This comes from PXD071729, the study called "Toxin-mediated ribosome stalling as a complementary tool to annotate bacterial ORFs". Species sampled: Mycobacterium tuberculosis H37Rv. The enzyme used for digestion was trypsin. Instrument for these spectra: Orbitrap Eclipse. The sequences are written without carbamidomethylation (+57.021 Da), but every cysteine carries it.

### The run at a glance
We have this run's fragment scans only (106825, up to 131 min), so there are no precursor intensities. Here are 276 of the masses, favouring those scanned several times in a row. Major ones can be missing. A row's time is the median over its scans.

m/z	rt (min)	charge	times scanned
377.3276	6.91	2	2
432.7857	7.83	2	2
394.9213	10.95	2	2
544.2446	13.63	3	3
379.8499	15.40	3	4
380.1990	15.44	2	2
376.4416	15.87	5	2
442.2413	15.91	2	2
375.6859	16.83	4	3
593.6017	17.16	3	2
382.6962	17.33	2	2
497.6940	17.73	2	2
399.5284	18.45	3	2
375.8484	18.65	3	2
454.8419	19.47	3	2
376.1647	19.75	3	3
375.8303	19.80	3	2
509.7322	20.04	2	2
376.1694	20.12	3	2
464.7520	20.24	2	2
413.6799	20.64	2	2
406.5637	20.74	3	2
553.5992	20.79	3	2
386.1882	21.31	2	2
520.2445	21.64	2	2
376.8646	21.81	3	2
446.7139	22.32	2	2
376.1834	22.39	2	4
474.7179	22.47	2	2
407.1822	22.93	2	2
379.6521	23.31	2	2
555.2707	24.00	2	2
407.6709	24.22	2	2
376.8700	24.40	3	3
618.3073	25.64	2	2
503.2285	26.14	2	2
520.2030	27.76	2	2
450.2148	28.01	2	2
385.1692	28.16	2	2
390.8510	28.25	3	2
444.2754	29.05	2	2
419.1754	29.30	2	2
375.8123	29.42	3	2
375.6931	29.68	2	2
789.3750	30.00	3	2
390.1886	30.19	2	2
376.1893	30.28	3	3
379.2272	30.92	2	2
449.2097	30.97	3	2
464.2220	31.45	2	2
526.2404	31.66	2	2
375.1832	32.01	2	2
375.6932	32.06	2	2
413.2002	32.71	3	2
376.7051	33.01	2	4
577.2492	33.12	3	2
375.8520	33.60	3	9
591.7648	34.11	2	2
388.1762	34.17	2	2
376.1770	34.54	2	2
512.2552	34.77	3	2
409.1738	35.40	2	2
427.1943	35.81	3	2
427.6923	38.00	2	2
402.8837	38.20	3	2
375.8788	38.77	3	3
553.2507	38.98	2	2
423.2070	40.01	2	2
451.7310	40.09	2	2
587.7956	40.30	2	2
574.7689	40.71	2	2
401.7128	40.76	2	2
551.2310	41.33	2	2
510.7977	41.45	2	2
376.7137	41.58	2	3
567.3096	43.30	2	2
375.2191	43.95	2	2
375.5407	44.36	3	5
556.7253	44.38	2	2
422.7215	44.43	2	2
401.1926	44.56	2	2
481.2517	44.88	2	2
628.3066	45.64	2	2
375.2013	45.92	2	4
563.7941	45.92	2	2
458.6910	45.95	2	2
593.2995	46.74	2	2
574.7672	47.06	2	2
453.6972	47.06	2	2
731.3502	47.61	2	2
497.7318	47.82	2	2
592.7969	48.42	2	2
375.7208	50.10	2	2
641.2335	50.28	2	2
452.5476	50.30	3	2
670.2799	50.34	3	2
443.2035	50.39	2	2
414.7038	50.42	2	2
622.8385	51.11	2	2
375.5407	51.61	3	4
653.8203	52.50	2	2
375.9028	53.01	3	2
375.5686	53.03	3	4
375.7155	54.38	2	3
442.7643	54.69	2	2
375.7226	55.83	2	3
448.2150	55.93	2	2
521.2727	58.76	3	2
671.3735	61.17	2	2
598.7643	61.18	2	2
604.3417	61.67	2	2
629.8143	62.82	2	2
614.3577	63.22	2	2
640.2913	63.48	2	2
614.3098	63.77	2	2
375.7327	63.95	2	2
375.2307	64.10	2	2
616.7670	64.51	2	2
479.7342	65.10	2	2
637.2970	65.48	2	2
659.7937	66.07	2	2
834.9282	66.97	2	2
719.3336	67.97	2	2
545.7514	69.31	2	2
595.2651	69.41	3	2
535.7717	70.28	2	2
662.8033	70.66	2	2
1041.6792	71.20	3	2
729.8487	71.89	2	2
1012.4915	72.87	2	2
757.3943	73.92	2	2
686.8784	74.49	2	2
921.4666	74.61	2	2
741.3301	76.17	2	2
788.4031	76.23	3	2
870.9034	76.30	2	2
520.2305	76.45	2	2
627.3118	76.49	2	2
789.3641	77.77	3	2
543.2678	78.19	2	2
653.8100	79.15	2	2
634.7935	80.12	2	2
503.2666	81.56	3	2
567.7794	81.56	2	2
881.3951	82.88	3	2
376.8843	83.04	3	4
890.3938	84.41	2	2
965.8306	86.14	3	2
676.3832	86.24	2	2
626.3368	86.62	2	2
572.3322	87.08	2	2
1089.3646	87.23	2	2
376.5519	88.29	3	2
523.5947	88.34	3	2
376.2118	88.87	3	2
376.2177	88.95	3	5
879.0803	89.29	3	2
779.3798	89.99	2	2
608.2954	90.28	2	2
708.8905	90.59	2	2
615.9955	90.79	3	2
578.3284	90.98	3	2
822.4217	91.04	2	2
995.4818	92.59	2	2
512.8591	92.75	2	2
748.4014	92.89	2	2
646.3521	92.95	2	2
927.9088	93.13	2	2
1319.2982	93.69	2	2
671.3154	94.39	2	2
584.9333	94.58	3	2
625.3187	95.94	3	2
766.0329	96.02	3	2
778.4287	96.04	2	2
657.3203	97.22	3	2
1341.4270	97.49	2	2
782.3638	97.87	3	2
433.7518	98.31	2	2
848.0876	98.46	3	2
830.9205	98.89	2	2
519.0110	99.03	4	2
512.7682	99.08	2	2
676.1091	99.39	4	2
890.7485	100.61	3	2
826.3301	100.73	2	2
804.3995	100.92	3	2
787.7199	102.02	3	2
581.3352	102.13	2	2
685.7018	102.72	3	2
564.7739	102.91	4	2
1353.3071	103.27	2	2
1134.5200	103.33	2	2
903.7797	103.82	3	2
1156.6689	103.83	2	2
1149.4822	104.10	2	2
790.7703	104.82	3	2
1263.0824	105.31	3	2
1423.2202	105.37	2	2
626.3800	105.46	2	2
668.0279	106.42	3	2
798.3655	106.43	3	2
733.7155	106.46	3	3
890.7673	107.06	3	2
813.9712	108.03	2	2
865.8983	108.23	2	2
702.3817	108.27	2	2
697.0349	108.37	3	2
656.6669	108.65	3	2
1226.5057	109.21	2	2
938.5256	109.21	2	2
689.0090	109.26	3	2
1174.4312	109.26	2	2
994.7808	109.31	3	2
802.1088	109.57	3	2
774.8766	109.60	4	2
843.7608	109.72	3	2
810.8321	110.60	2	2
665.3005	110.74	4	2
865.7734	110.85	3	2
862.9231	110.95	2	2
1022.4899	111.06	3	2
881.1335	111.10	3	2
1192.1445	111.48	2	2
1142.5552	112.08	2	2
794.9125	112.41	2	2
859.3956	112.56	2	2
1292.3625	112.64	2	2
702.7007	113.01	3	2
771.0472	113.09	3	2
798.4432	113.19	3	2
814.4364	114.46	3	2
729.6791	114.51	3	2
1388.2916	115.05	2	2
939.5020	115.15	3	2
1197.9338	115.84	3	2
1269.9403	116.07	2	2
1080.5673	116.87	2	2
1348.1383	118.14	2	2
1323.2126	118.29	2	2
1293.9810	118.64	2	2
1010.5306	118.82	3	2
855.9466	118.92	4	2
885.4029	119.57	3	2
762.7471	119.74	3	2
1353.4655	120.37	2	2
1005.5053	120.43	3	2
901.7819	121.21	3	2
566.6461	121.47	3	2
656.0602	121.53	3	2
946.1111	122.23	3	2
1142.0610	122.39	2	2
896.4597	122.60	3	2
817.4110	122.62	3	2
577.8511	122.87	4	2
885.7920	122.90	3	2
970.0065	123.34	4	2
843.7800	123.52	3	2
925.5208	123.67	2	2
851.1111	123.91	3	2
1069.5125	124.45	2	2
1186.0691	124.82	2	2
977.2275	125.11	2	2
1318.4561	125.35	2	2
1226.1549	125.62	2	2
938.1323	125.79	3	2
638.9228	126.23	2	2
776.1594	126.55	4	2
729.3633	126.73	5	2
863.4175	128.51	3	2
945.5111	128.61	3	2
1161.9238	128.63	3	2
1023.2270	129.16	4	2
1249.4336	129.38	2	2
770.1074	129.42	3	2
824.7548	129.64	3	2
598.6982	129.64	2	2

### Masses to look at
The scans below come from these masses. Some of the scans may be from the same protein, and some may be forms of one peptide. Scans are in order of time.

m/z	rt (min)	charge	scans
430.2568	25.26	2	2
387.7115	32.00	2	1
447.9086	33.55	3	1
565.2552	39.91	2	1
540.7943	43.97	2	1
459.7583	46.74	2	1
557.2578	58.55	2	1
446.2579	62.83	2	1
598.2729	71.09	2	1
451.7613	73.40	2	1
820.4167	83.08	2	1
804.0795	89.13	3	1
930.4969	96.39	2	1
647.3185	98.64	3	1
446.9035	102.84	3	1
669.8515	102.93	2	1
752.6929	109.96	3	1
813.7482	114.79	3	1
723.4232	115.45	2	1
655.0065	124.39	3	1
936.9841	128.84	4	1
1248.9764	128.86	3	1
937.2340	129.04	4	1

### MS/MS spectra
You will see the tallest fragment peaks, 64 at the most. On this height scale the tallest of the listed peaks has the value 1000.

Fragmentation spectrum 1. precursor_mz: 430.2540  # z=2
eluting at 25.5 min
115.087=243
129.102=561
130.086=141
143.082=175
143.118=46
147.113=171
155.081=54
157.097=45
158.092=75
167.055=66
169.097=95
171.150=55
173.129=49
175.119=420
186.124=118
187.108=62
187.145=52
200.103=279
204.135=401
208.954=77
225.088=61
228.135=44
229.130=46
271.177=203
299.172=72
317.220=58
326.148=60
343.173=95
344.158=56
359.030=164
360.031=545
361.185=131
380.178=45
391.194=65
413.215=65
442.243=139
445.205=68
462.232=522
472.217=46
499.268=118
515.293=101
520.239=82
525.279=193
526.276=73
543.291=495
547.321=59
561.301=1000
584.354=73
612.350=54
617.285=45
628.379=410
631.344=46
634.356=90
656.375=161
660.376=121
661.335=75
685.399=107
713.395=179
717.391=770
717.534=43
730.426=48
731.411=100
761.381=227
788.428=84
Sequence: RGEVTIGK, high
Protein: DNA ADP-ribosyl glycohydrolase (darG, O53605)
Identified fragments: y1-18 (129.10), y1-17 (130.09), y1 (147.11), y2-18 (186.12), y2-17 (187.11), y2 (204.14), y3 (317.22), b3-17 (326.15), b3 (343.17), b4 (442.24), a5 (515.29), b5-18 (525.28), b5 (543.29), a6 (628.38), b6 (656.38), a7 (685.40), b7 (713.40)
Looks chimeric with: AAGVVTGER [z=2] - b2 (143.08), y1 (175.12), b3 (200.10), b4 (299.17), y3 (361.19), y4 (462.23), y5 (561.30), y7 (717.39), y8 (788.43)

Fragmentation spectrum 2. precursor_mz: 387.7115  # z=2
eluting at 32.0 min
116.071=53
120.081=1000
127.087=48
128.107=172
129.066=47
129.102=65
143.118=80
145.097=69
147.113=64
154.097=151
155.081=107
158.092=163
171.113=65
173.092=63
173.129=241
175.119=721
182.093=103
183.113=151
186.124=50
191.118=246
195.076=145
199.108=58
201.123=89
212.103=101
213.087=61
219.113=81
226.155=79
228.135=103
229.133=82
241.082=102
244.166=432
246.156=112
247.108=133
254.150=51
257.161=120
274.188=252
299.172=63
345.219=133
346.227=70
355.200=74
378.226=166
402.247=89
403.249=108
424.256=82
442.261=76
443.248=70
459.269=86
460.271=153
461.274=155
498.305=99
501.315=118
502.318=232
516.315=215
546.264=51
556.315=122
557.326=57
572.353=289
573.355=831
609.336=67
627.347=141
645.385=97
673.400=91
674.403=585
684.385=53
Sequence: FANPTPK, high
Protein: Amidophosphoribosyltransferase (purF, P9WHQ7)
Identified fragments: immonium F (120.08), y1-18 (129.10), y1 (147.11), a2 (191.12), b2 (219.11), y2-18 (226.16), y2 (244.17), y4-18 (424.26), y4 (442.26), y5 (556.32), y6-18 (609.34), y6 (627.35)

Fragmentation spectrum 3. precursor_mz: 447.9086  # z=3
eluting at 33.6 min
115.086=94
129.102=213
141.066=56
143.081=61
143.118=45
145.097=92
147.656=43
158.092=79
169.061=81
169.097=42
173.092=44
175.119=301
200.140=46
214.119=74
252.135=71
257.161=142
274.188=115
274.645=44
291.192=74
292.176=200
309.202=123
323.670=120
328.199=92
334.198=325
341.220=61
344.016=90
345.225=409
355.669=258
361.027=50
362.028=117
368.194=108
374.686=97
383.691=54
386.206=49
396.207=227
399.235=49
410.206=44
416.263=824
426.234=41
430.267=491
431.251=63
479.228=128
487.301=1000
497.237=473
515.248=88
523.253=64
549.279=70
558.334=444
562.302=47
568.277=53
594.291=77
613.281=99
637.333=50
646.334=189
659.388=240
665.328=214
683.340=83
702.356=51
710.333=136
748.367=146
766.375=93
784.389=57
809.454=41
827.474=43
Sequence: EGAKEPATAAAAVR, high
Protein: DNA ADP-ribosyl glycohydrolase (darG, O53605)
Identified fragments: int. AA-28 (115.09), int. AA (143.08), int. AT-28 (145.10), y1-17 (158.09), b2-18 (169.06), int. PA (169.10), int. AT (173.09), y1 (175.12), int. AK (200.14), int. AAA (214.12), y2-17 (257.16), y2 (274.19), y3-17 (328.20), y3 (345.23), b4-18 (368.19), b8-18^2+ (383.69), b4 (386.21), y4-17 (399.24), y4 (416.26), int. AKEP (426.23), y5 (487.30), b5-18 (497.24), b5 (515.25), y6 (558.33), b6-18 (594.29), y7 (659.39), b7-18 (665.33), b7 (683.34), b8-18 (766.38), b8 (784.39), y9-18 (809.45), y9 (827.47)

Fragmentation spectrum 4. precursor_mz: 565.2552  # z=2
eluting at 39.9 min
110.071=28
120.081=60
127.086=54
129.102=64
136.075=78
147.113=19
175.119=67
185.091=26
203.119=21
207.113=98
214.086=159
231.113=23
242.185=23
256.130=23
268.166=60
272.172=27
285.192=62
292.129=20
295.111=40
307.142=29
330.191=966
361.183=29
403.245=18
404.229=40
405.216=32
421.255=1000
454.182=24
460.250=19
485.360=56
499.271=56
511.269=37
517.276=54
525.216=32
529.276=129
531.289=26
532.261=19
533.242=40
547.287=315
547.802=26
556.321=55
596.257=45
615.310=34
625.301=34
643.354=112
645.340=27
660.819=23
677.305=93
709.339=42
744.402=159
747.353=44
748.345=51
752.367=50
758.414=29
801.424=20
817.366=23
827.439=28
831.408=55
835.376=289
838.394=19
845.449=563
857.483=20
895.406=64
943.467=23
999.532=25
Sequence: AYGELAAM[+15.9949]CK, fairly high
Protein: Probable redox regulatory protein Rv0495c (Rv0495c, P9WKU5)
Identified fragments: y1-18 (129.10), immonium Y (136.08), y1 (147.11), a2 (207.11), b3 (292.13), y2 (307.14), y3 (454.18), y4 (525.22), y5 (596.26), y6-64 (645.34), y6 (709.34), y8-64 (831.41), y7 (838.39), y8 (895.41)
Looks chimeric with: FM[+15.9949]SACGVADR [z=2] - y1 (175.12), b2 (295.11), y3 (361.18), y4 (460.25), y5 (517.28), y6 (677.31), y7 (748.35), y8 (835.38)

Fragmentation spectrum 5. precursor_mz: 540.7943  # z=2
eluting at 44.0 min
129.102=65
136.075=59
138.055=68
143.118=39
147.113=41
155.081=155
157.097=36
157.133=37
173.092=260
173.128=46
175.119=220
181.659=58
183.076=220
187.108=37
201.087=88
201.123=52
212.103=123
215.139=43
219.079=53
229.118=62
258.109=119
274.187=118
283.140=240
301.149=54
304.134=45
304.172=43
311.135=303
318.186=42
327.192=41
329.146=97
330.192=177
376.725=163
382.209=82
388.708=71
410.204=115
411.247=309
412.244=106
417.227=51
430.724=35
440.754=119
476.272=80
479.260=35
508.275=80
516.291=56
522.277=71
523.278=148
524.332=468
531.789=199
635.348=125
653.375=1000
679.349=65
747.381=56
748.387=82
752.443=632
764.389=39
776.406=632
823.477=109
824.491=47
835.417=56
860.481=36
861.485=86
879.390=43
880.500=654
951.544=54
Sequence: EAGAVELHVR, high
Protein: Amidophosphoribosyltransferase (purF, P9WHQ7)
Identified fragments: a2 (173.09), y1 (175.12), b2-18 (183.08), b2 (201.09), int. VE-28 (201.12), int. VE (229.12), b3 (258.11), y2 (274.19), a4 (301.15), b4-18 (311.14), y5-18^2+ (318.19), y5^2+ (327.19), b4 (329.15), y6^2+ (376.73), b5-18 (410.20), y3 (411.25), y7^2+ (412.24), y8^2+ (440.75), y9^2+ (476.27), int. VELH (479.26), y4 (524.33), precursor-18^2+ (531.79), y5 (653.38), y6 (752.44), y7 (823.48), y8 (880.50), y9 (951.54)
Looks chimeric with: VGM[+15.9949]PYVNQR [z=2] - b2 (157.10), b3 (304.13), y4 (516.29), y5 (679.35), y6 (776.41)

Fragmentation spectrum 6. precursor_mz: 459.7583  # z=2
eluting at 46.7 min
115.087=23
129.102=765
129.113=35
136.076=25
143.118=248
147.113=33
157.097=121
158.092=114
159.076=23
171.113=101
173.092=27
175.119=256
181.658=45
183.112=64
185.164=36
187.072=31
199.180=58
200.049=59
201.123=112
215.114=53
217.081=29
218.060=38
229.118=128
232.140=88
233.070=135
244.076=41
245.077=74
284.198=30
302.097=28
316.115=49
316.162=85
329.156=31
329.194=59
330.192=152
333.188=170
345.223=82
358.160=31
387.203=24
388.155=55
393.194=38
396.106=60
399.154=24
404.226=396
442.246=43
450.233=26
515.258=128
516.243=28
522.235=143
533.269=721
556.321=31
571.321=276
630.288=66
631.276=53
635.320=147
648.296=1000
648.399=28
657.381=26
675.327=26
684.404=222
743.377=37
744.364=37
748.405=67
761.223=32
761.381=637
Sequence: AVILEAM[+15.9949]R, fairly high
Protein: DNA ADP-ribosyl glycohydrolase (darG, O53605)
Identified fragments: immonium R (129.11), a2 (143.12), y1-17 (158.09), b2 (171.11), y1 (175.12), b3 (284.20), y3-64 (329.19), y3 (393.19), y4 (522.24), y5-64 (571.32), y5 (635.32), y6-64 (684.40), y6 (748.41)
Looks chimeric with: GVLDEATGR [z=2] - b2 (157.10), y2 (232.14), y3 (333.19), y4 (404.23), y5 (533.27), y6 (648.30), y7 (761.38)

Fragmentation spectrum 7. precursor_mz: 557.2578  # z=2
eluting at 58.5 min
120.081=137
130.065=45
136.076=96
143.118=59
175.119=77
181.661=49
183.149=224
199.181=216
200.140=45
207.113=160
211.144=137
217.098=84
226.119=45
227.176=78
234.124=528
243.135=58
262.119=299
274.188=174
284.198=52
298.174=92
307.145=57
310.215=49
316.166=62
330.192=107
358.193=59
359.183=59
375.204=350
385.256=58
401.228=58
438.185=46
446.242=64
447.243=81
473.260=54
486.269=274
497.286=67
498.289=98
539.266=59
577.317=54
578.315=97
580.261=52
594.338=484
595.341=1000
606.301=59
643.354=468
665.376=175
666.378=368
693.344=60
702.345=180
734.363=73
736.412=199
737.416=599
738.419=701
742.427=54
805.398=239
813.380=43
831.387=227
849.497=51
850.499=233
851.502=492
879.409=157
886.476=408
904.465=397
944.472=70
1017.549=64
Relative to scan 4, this peptide measures about 15.99 Da lighter. The peaks in common include scan 4's y2. Moved by the same mass: scan 4's y3 to 438.19, y5 to 580.26, y6 to 693.34, y8 to 879.41.
Sequence: AYGELAAMCK, fairly high
Protein: Probable redox regulatory protein Rv0495c (Rv0495c, P9WKU5)
Identified fragments: immonium Y (136.08), a2 (207.11), b2-18 (217.10), y2 (307.15), y3 (438.19), y5 (580.26), y6 (693.34), y8 (879.41)
Looks chimeric with: NFLAAPPPQR [z=2] - y1 (175.12), b2 (262.12), b3 (375.20), b4 (446.24), y4 (497.29), y5 (594.34), y6 (665.38), y7 (736.41), y8 (849.50)

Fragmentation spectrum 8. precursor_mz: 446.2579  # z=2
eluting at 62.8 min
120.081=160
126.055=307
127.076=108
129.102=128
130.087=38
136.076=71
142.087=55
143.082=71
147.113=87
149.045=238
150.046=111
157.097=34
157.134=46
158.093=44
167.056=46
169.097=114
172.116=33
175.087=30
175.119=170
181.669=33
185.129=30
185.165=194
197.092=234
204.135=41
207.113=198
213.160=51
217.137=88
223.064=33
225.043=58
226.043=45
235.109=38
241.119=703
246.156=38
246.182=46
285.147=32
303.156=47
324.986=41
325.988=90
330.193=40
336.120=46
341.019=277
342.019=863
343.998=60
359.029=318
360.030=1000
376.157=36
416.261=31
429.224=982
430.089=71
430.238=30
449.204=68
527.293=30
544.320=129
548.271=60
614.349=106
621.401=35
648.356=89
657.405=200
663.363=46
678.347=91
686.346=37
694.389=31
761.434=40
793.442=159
Sequence: SFIQQIR, fairly high
Protein: HTH-type transcriptional regulator AldR (aldR, O33321)
Identified fragments: immonium F (120.08), y1-17 (158.09), y1 (175.12), a2 (207.11), b2 (235.11), y3 (416.26), y4-17 (527.29), y4 (544.32), y5 (657.41)

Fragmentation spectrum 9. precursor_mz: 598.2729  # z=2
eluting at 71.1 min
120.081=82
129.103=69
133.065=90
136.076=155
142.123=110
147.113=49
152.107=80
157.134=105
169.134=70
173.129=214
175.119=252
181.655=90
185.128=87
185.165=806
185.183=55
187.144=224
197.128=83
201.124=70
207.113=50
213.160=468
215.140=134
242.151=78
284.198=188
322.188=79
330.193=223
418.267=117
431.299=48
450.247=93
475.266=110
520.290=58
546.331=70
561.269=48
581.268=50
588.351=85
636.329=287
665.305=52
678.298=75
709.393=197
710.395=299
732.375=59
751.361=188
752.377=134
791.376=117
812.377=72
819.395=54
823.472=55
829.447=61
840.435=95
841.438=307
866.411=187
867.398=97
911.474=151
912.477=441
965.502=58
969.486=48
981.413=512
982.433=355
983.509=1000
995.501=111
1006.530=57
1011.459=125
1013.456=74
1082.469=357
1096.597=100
Sequence: LTDDDWQFR, high
Protein: Probable redox regulatory protein Rv0495c (Rv0495c, P9WKU5)
Identified fragments: immonium F (120.08), y1 (175.12), a2 (187.14), b2-18 (197.13), b2 (215.14), y2 (322.19), y3 (450.25), y4 (636.33), y5 (751.36), y7 (981.41), y8 (1082.47)
Looks chimeric with: VLAAMYQGTIK [z=2] - y1 (147.11), b2 (213.16), b3 (284.20), y4 (418.27), y5 (546.33), y6 (709.39), y7 (840.44), y8 (911.47)

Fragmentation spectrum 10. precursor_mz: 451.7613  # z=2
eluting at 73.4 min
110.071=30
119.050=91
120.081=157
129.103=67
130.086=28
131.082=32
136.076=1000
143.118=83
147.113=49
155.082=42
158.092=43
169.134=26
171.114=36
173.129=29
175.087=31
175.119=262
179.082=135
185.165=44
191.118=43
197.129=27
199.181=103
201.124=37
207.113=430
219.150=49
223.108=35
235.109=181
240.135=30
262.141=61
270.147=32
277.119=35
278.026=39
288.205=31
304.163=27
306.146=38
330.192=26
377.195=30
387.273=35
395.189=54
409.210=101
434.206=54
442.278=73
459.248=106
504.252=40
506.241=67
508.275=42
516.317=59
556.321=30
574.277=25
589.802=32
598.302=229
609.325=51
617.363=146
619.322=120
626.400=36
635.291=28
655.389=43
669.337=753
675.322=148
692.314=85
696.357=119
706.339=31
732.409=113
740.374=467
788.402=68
Relative to scan 6, the neutral mass is about 15.99 Da lighter. The peaks in common include that scan's b2 and y1. Moved by the same mass: that scan's y3 to 377.20, y4 to 506.24, y5 to 619.32, y6 to 732.41.
Sequence: AVILEAMR, fairly high
Protein: DNA ADP-ribosyl glycohydrolase (darG, O53605)
Identified fragments: a2 (143.12), y1-17 (158.09), b2 (171.11), y1 (175.12), y3 (377.20), y4 (506.24), y5 (619.32), y6 (732.41)
Looks chimeric with: YAAFFER [z=2] - b2 (235.11), y2 (304.16), b3 (306.15), y4 (598.30), y5 (669.34), y6 (740.37)

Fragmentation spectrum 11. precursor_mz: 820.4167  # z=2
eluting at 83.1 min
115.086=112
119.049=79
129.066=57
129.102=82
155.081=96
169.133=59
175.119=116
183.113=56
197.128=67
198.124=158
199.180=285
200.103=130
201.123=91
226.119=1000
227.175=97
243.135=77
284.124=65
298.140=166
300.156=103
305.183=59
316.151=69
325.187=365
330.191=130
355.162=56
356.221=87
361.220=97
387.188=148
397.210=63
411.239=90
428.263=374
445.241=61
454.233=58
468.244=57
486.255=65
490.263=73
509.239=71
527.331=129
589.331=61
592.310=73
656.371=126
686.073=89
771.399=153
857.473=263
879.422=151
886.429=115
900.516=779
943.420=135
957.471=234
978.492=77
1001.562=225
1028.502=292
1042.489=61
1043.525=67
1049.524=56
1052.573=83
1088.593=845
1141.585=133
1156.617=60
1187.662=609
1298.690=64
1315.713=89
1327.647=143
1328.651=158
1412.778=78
Sequence: GAALGELAADDEVPVGR, high
Protein: Amidophosphoribosyltransferase (purF, P9WHQ7)
Identified fragments: b2 (129.07), y1 (175.12), b3 (200.10), int. LGE (300.16), y4-17 (411.24), y4 (428.26), y5 (527.33), y6 (656.37), y7 (771.40), y8 (886.43), y9 (957.47), y10 (1028.50), y11 (1141.59), y13 (1327.65), y13 iso1 (1328.65)
Looks chimeric with: LIEATAVSAEFGM[+15.9949]TGK [z=2] - b2 (227.18), y3 (305.18), b3 (356.22), y5 (509.24), y9 (943.42), y10 (1042.49)

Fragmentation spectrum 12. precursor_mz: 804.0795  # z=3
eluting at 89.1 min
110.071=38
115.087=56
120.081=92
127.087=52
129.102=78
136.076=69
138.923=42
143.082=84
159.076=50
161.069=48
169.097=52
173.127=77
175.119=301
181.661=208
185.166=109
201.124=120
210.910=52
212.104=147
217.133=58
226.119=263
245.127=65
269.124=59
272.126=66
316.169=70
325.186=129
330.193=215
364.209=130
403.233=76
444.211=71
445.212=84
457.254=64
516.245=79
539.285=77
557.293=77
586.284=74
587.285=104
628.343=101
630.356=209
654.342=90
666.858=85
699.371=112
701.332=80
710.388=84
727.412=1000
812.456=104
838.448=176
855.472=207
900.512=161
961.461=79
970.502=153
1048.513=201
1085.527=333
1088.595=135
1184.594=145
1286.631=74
Sequence: AALSGGELLGQQTVDDQPGGIVER, high
Protein: Conserved hypothetical alanine and leucine rich protein (Rv3603c, O06279)
Identified fragments: a2 (115.09), b2 (143.08), y1 (175.12), int. LS (201.12), int. PGG (212.10), int. QP (226.12), b4-18 (325.19), y7^2+ (364.21), y3 (403.23), int. QTVD (444.21), b7 (586.28), y6 (630.36), b8 (699.37), y7-17 (710.39), y7 (727.41), b9 (812.46), y8-17 (838.45), y8 (855.47), y9 (970.50), y10 (1085.53), y11 (1184.59)

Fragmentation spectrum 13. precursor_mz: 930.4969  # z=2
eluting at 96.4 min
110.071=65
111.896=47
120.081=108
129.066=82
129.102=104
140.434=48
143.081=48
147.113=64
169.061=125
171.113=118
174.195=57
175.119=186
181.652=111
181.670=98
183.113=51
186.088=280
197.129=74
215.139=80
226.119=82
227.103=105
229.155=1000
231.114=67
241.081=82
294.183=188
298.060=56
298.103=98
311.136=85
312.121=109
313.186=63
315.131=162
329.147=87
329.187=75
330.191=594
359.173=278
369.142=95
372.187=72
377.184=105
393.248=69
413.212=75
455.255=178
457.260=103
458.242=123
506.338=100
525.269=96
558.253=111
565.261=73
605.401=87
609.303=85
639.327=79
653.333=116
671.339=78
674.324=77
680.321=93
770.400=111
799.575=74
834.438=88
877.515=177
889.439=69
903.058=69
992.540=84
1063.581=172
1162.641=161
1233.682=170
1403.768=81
Sequence: GQEAAGIAVADGSQVLVFK, high
Protein: Amidophosphoribosyltransferase (purF, P9WHQ7)
Identified fragments: immonium F (120.08), y1-18 (129.10), y1 (147.11), b2-17 (169.06), b2 (186.09), y2 (294.18), b3-17 (298.10), int. QEA-18 (311.14), int. AAGI (313.19), b3 (315.13), int. QEA (329.15), b4-17 (369.14), int. GSQV (372.19), y3 (393.25), y4 (506.34), y5 (605.40), b7-18 (609.30), y8 (877.52), y9 (992.54), y10 (1063.58), y11 (1162.64), y12 (1233.68), y14 (1403.77)

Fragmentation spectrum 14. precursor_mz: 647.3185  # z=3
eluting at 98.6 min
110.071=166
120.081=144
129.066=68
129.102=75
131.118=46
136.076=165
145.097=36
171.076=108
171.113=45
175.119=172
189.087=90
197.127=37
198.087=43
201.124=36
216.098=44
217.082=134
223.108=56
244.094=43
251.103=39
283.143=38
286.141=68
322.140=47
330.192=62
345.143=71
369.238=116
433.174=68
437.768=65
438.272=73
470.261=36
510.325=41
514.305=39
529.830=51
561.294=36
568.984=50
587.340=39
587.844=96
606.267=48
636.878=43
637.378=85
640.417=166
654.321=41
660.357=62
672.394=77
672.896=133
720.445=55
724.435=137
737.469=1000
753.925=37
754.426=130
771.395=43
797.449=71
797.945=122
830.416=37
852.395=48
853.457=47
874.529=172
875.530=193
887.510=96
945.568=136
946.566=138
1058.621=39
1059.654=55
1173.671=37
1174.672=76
Sequence: LCTACFDGKYPIELPR, fairly high
Protein: Amidophosphoribosyltransferase (purF, P9WHQ7)
Identified fragments: immonium F (120.08), immonium Y (136.08), y1 (175.12), y4 (514.31), y6 (724.44), y7 (887.51)
Looks chimeric with: TDQSYAVDIAHPPAALLR [z=3] - b2 (217.08), b3 (345.14), y6 (640.42), y7 (737.47), y8 (874.53), y9 (945.57), y11 (1173.67)

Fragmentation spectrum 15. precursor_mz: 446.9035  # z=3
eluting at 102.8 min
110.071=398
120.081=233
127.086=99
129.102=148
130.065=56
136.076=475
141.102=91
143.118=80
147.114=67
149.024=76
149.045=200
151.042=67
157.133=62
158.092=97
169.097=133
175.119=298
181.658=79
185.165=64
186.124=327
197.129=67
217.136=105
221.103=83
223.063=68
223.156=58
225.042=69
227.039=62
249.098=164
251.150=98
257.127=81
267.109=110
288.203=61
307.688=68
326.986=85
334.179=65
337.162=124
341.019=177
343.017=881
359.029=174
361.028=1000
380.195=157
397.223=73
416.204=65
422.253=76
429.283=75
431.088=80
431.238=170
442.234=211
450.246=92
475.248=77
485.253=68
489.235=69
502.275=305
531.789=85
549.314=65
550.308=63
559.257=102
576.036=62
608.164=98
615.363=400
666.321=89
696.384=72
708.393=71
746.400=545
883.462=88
Sequence: NVIEHMLANAAR, high
Protein: Amidophosphoribosyltransferase (purF, P9WHQ7)
Identified fragments: immonium H (110.07), y1-17 (158.09), y1 (175.12), a2 (186.12), int. ANA (257.13), int. IEH (380.20), y4 (431.24), y8^2+ (442.23), y5-17 (485.25), y5 (502.28), y6 (615.36), y7 (746.40), y8 (883.46)

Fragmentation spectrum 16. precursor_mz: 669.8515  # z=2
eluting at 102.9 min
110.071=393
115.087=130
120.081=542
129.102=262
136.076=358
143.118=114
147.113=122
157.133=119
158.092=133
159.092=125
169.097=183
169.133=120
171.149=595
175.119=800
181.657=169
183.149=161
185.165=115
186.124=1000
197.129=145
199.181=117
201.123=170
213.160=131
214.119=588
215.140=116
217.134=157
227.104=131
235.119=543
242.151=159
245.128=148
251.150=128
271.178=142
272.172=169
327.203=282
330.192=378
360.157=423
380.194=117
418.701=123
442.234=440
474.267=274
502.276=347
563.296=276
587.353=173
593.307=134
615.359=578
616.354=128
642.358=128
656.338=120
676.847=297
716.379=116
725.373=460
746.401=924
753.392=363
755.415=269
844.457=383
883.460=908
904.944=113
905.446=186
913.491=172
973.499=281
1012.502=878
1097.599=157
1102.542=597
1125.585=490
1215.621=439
Same neutral mass as scan 15, at another charge and at about the same time. Shared peaks include scan 15's y1, y5, y6, y7, y8 and y8^2+.
Sequence: NVIEHMLANAAR, high
Protein: Amidophosphoribosyltransferase (purF, P9WHQ7)
Identified fragments: immonium H (110.07), y1-17 (158.09), y1 (175.12), int. VI-28 (185.17), a2 (186.12), int. VI (213.16), b2 (214.12), b3 (327.20), int. IEH (380.19), y8^2+ (442.23), y5 (502.28), y10^2+ (563.30), b5 (593.31), y6 (615.36), y7 (746.40), y8 (883.46), y9 (1012.50), y10 (1125.59)
Looks chimeric with: VVPFDPHLEEGAEIALDR [z=3] - y4 (474.27), y5 (587.35), y8 (844.46), y9 (973.50), y10 (1102.54), y11 (1215.62)

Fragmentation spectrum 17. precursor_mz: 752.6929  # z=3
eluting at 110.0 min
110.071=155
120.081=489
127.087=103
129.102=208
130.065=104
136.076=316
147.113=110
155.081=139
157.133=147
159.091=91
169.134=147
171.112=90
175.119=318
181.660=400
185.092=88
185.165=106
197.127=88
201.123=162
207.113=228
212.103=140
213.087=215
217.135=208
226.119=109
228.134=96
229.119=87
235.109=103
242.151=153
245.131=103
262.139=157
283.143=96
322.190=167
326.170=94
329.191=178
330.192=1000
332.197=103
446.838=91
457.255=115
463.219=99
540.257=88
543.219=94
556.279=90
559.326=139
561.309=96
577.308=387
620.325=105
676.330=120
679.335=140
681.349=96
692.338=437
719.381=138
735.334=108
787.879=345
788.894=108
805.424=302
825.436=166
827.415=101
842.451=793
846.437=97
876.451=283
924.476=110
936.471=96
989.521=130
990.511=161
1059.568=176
Sequence: LMYFANEADPDLALDFTPGR, fairly high
Protein: DNA ADP-ribosyl glycohydrolase (darG, O53605)
Identified fragments: immonium F (120.08), immonium Y (136.08), y1 (175.12), y4-17^2+ (207.11), a2 (217.14), b2 (245.13), int. PDL (326.17), y3 (329.19), y5 (577.31), y6 (692.34), y7 (805.42), y8 (876.45)

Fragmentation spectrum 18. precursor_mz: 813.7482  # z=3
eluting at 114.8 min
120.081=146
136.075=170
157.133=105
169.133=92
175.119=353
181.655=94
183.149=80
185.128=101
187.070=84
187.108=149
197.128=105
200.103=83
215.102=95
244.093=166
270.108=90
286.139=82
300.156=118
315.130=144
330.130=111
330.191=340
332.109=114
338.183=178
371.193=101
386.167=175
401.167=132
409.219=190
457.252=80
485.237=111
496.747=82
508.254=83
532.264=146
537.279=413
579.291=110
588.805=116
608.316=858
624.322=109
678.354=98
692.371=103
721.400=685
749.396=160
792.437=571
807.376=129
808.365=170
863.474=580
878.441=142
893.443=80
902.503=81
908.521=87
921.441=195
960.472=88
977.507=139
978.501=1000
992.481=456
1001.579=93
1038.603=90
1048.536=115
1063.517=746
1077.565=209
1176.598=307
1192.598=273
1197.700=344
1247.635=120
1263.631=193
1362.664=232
Sequence: GDAAAVADHLAALADVDAALAQAYR, high
Protein: Conserved hypothetical alanine and leucine rich protein (Rv3603c, O06279)
Identified fragments: immonium Y (136.08), int. LA-28 (157.13), y1 (175.12), int. LA (185.13), int. DA (187.07), int. DV-28 (187.11), int. AQ (200.10), int. DV (215.10), b3 (244.09), int. VAD (286.14), int. LAD (300.16), b4 (315.13), int. DVD (330.13), y2 (338.18), int. ALAD (371.19), b5 (386.17), int. ADVD (401.17), y3 (409.22), b6 (485.24), b11^2+ (496.75), b12^2+ (532.26), y4 (537.28), b13^2+ (588.81), y5 (608.32), b14^2+ (624.32), y6 (721.40), y7 (792.44), b9 (808.37), y8 (863.47), a10 (893.44), b10 (921.44), y9 (978.50), b11 (992.48), b12 (1063.52), y10 (1077.57), b13 (1176.60), y11 (1192.60), b14 (1247.64), y12 (1263.63), b15 (1362.66)

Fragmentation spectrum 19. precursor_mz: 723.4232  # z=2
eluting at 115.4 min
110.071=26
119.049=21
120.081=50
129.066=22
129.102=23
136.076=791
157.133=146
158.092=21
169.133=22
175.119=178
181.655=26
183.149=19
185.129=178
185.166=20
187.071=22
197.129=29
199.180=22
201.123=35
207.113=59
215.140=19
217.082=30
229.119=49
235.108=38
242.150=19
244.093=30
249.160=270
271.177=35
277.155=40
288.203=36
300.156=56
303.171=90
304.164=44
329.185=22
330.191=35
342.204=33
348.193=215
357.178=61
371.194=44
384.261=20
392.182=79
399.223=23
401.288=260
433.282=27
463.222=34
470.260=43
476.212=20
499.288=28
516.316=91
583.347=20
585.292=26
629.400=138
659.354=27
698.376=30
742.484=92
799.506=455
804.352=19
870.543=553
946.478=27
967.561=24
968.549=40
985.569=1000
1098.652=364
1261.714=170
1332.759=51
Sequence: LAYIDAGLIDLIR, high
Protein: DNA ADP-ribosyl glycohydrolase (darG, O53605)
Identified fragments: int. AG (129.07), immonium Y (136.08), a2 (157.13), y1-17 (158.09), y1 (175.12), b2 (185.13), int. DA (187.07), int. ID-28 (201.12), int. AY-28 (207.11), int. ID (229.12), int. AY (235.11), int. AGL (242.15), int. DAG (244.09), int. YI-28 (249.16), y2-17 (271.18), int. YI (277.16), y2 (288.20), int. IDA (300.16), int. LID (342.20), b3 (348.19), int. IDAG (357.18), y3-17 (384.26), int. YID (392.18), int. GLID (399.22), y3 (401.29), int. AYID (463.22), y4-17 (499.29), y4 (516.32), y5 (629.40), y6 (742.48), y7 (799.51), y8 (870.54), y9-18 (967.56), y9-17 (968.55), y9 (985.57), y10 (1098.65), y11 (1261.71), y12 (1332.76)

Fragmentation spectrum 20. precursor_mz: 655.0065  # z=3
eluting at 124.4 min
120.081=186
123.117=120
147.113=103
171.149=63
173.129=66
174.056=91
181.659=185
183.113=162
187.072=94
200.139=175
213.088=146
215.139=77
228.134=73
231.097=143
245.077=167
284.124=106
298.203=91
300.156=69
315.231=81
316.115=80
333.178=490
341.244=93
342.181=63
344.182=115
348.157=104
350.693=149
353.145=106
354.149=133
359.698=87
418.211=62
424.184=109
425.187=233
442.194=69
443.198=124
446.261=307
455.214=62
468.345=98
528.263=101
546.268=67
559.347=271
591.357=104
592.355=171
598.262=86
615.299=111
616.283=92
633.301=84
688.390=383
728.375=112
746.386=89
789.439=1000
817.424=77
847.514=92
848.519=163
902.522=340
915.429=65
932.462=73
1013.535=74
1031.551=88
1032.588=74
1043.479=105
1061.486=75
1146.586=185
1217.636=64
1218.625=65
Sequence: QVW[+3.9949]QSLADELTELLGEK, fairly high
Protein: Probable redox regulatory protein Rv0495c (Rv0495c, P9WKU5)
Identified fragments: y1 (147.11), int. AD (187.07), a2 (200.14), int. TE-18 (213.09), int. LT (215.14), b2 (228.13), int. TE (231.10), int. DE (245.08), int. LAD (300.16), int. ADE (316.12), y3 (333.18), int. ELT (344.18), b3 (418.21), y4 (446.26), b4-18 (528.26), b4 (546.27), y5 (559.35), b5 (633.30), y6 (688.39), b6-18 (728.38), b6 (746.39), y7 (789.44), b7 (817.42), y8 (902.52), b8-17 (915.43), b9-18 (1043.48), b9 (1061.49), y10 (1146.59), y11 (1217.64)

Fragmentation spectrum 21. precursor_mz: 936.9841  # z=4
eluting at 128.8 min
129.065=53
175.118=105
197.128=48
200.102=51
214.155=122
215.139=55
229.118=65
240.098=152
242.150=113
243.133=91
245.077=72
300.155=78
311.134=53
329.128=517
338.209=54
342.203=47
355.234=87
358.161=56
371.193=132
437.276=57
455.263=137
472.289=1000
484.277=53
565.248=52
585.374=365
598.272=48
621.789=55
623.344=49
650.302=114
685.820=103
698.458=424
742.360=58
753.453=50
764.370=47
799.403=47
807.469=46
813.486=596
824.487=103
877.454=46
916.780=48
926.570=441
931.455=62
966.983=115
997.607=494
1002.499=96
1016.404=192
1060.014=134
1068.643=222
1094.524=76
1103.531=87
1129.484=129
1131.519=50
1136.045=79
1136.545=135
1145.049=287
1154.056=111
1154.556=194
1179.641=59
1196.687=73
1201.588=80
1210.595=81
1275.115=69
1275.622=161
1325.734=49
Sequence: CPAPATTDSDILGALLAHGAADSTLEQAALDLLPTVR, high
Protein: Amidophosphoribosyltransferase (purF, P9WHQ7)
Identified fragments: int. GA (129.07), y1 (175.12), int. TL-18 (197.13), int. QA (200.10), int. TL (215.14), int. DI (229.12), int. LGA (242.15), int. LE (243.13), int. ALD (300.16), b3 (329.13), int. DIL (342.20), int. ILGA (355.23), int. LEQ (371.19), y4-17 (455.26), y4 (472.29), y5 (585.37), b6 (598.27), y6 (698.46), y7 (813.49), y8 (926.57), b19^2+ (931.46), b20^2+ (966.98), y9 (997.61), b21^2+ (1002.50), b10 (1016.40), b22^2+ (1060.01), y10 (1068.64), b23-18^2+ (1094.52), b23^2+ (1103.53), b11 (1129.48), b24-18^2+ (1145.05), b24^2+ (1154.06), b24^2+ iso1 (1154.56), y23-17^2+ (1179.64), b25-18^2+ (1201.59), b25^2+ (1210.60), b26^2+ (1275.12), b26^2+ iso1 (1275.62), y12 (1325.73)

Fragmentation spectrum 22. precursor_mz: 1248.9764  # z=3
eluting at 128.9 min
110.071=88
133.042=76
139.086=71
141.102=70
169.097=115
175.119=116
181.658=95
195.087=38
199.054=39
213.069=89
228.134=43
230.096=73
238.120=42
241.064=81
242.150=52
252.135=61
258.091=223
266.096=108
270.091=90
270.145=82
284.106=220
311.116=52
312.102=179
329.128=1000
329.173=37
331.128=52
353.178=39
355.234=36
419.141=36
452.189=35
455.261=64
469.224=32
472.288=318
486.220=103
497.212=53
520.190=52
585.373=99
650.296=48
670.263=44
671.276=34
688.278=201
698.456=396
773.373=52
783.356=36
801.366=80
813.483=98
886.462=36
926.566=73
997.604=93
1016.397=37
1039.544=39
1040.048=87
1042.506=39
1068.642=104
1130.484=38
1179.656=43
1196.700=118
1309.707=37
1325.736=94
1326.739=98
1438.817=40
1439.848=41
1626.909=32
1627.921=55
Same neutral mass as scan 21, in a different charge state and at about the same time. The peaks in common include that scan's y4, y5, y6, y7, y8, y9, y10 and y12.
Sequence: CPAPATTDSDILGALLAHGAADSTLEQAALDLLPTVR, fairly high
Protein: Amidophosphoribosyltransferase (purF, P9WHQ7)
Identified fragments: immonium H (110.07), a1 (133.04), int. PA-28 (141.10), int. PA (169.10), y1 (175.12), int. HG (195.09), y4-17^2+ (228.13), a2 (230.10), int. LGA (242.15), int. PAT-18 (252.14), b2 (258.09), int. PAT (270.15), b3-18 (311.12), b3 (329.13), int. ILGA (355.23), int. TDSD (419.14), y4-17 (455.26), a5 (469.22), y4 (472.29), int. PATTD (486.22), b5 (497.21), y5 (585.37), y6 (698.46), y7 (813.48), y8 (926.57), y9 (997.60), b10 (1016.40), y20^2+ (1039.54), y20^2+ iso1 (1040.05), y10 (1068.64), y11 (1196.70), y12 (1325.74), y12 iso1 (1326.74), y13 (1438.82), y15 (1626.91), y15 iso1 (1627.92)

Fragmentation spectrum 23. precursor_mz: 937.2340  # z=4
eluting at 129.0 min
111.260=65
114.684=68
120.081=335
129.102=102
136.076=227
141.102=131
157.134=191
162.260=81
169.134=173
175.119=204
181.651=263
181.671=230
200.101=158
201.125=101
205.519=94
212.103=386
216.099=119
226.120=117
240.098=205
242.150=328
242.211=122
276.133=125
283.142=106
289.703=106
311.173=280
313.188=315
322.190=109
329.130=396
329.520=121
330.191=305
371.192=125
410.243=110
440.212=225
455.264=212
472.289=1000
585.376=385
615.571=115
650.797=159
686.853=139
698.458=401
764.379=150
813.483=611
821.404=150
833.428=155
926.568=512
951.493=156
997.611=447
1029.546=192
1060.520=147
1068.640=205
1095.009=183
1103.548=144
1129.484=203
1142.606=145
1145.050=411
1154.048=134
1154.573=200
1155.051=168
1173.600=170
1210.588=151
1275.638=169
Sequence: CPAPATTDSDILGALLAHGAADSTLEQAALDLLPTVR picked at isotope +1, fairly high
Protein: Amidophosphoribosyltransferase (purF, P9WHQ7)
Identified fragments: y1 (175.12), int. TV (201.13), int. LGA (242.15), int. LAH (322.19), b3 (329.13), int. LEQ (371.19), y4-17 (455.26), y4 (472.29), y5 (585.38), y6 (698.46), y7 (813.48), y8 (926.57), y9 (997.61), y10 (1068.64), b23^2+ (1103.55), b11 (1129.48), b24-18^2+ (1145.05), b24^2+ (1154.05), b25^2+ (1210.59)

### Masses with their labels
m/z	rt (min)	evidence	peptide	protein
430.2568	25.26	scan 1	RGEVTIGK	darG
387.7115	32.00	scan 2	FANPTPK	purF
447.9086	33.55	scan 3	EGAKEPATAAAAVR	darG
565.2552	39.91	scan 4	AYGELAAM[+15.9949]CK	Rv0495c
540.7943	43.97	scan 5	EAGAVELHVR	purF
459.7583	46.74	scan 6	AVILEAM[+15.9949]R	darG
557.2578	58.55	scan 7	AYGELAAMCK	Rv0495c
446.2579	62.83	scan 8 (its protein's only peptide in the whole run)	SFIQQIR	aldR (rests on one peptide)
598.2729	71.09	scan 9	LTDDDWQFR	Rv0495c
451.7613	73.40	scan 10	AVILEAMR	darG
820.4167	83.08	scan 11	GAALGELAADDEVPVGR	purF
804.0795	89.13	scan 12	AALSGGELLGQQTVDDQPGGIVER	Conserved hypothetical alanine and leucine rich protein (O06279)
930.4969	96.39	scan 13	GQEAAGIAVADGSQVLVFK	purF
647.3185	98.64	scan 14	LCTACFDGKYPIELPR	purF
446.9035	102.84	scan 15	NVIEHMLANAAR	purF
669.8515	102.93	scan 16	NVIEHMLANAAR	purF
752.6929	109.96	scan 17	LMYFANEADPDLALDFTPGR	darG
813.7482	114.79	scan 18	GDAAAVADHLAALADVDAALAQAYR	Conserved hypothetical alanine and leucine rich protein (O06279)
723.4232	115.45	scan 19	LAYIDAGLIDLIR	darG
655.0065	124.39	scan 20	QVW[+3.9949]QSLADELTELLGEK	Rv0495c
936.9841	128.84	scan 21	CPAPATTDSDILGALLAHGAADSTLEQAALDLLPTVR	purF
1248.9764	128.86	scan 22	CPAPATTDSDILGALLAHGAADSTLEQAALDLLPTVR	purF
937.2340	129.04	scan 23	CPAPATTDSDILGALLAHGAADSTLEQAALDLLPTVR picked at isotope +1	purF

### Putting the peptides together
- Scans 1, 3, 6, 10, 17 and 19: 5 peptides of DNA ADP-ribosyl glycohydrolase (darG, O53605). These scans cover residues 52-59, 89-101, 169-176, 202-221 and 313-326 of its 352 residues.
- Scans 2, 5, 11, 13, 14, 15, 16, 21, 22 and 23: 7 peptides of Amidophosphoribosyltransferase (purF, P9WHQ7). These scans cover residues 62-80, 160-196, 268-274, 403-412, 477-492 and 499-527 of its 527 residues.
- Scans 4, 7, 9 and 20: 3 peptides of Probable redox regulatory protein Rv0495c (Rv0495c, P9WKU5). These scans cover residues 123-131 and 252-278 of its 296 residues.
- Scans 12 and 18: 2 peptides of Conserved hypothetical alanine and leucine rich protein (Rv3603c, O06279). These scans cover residues 206-229 and 257-281 of its 303 residues.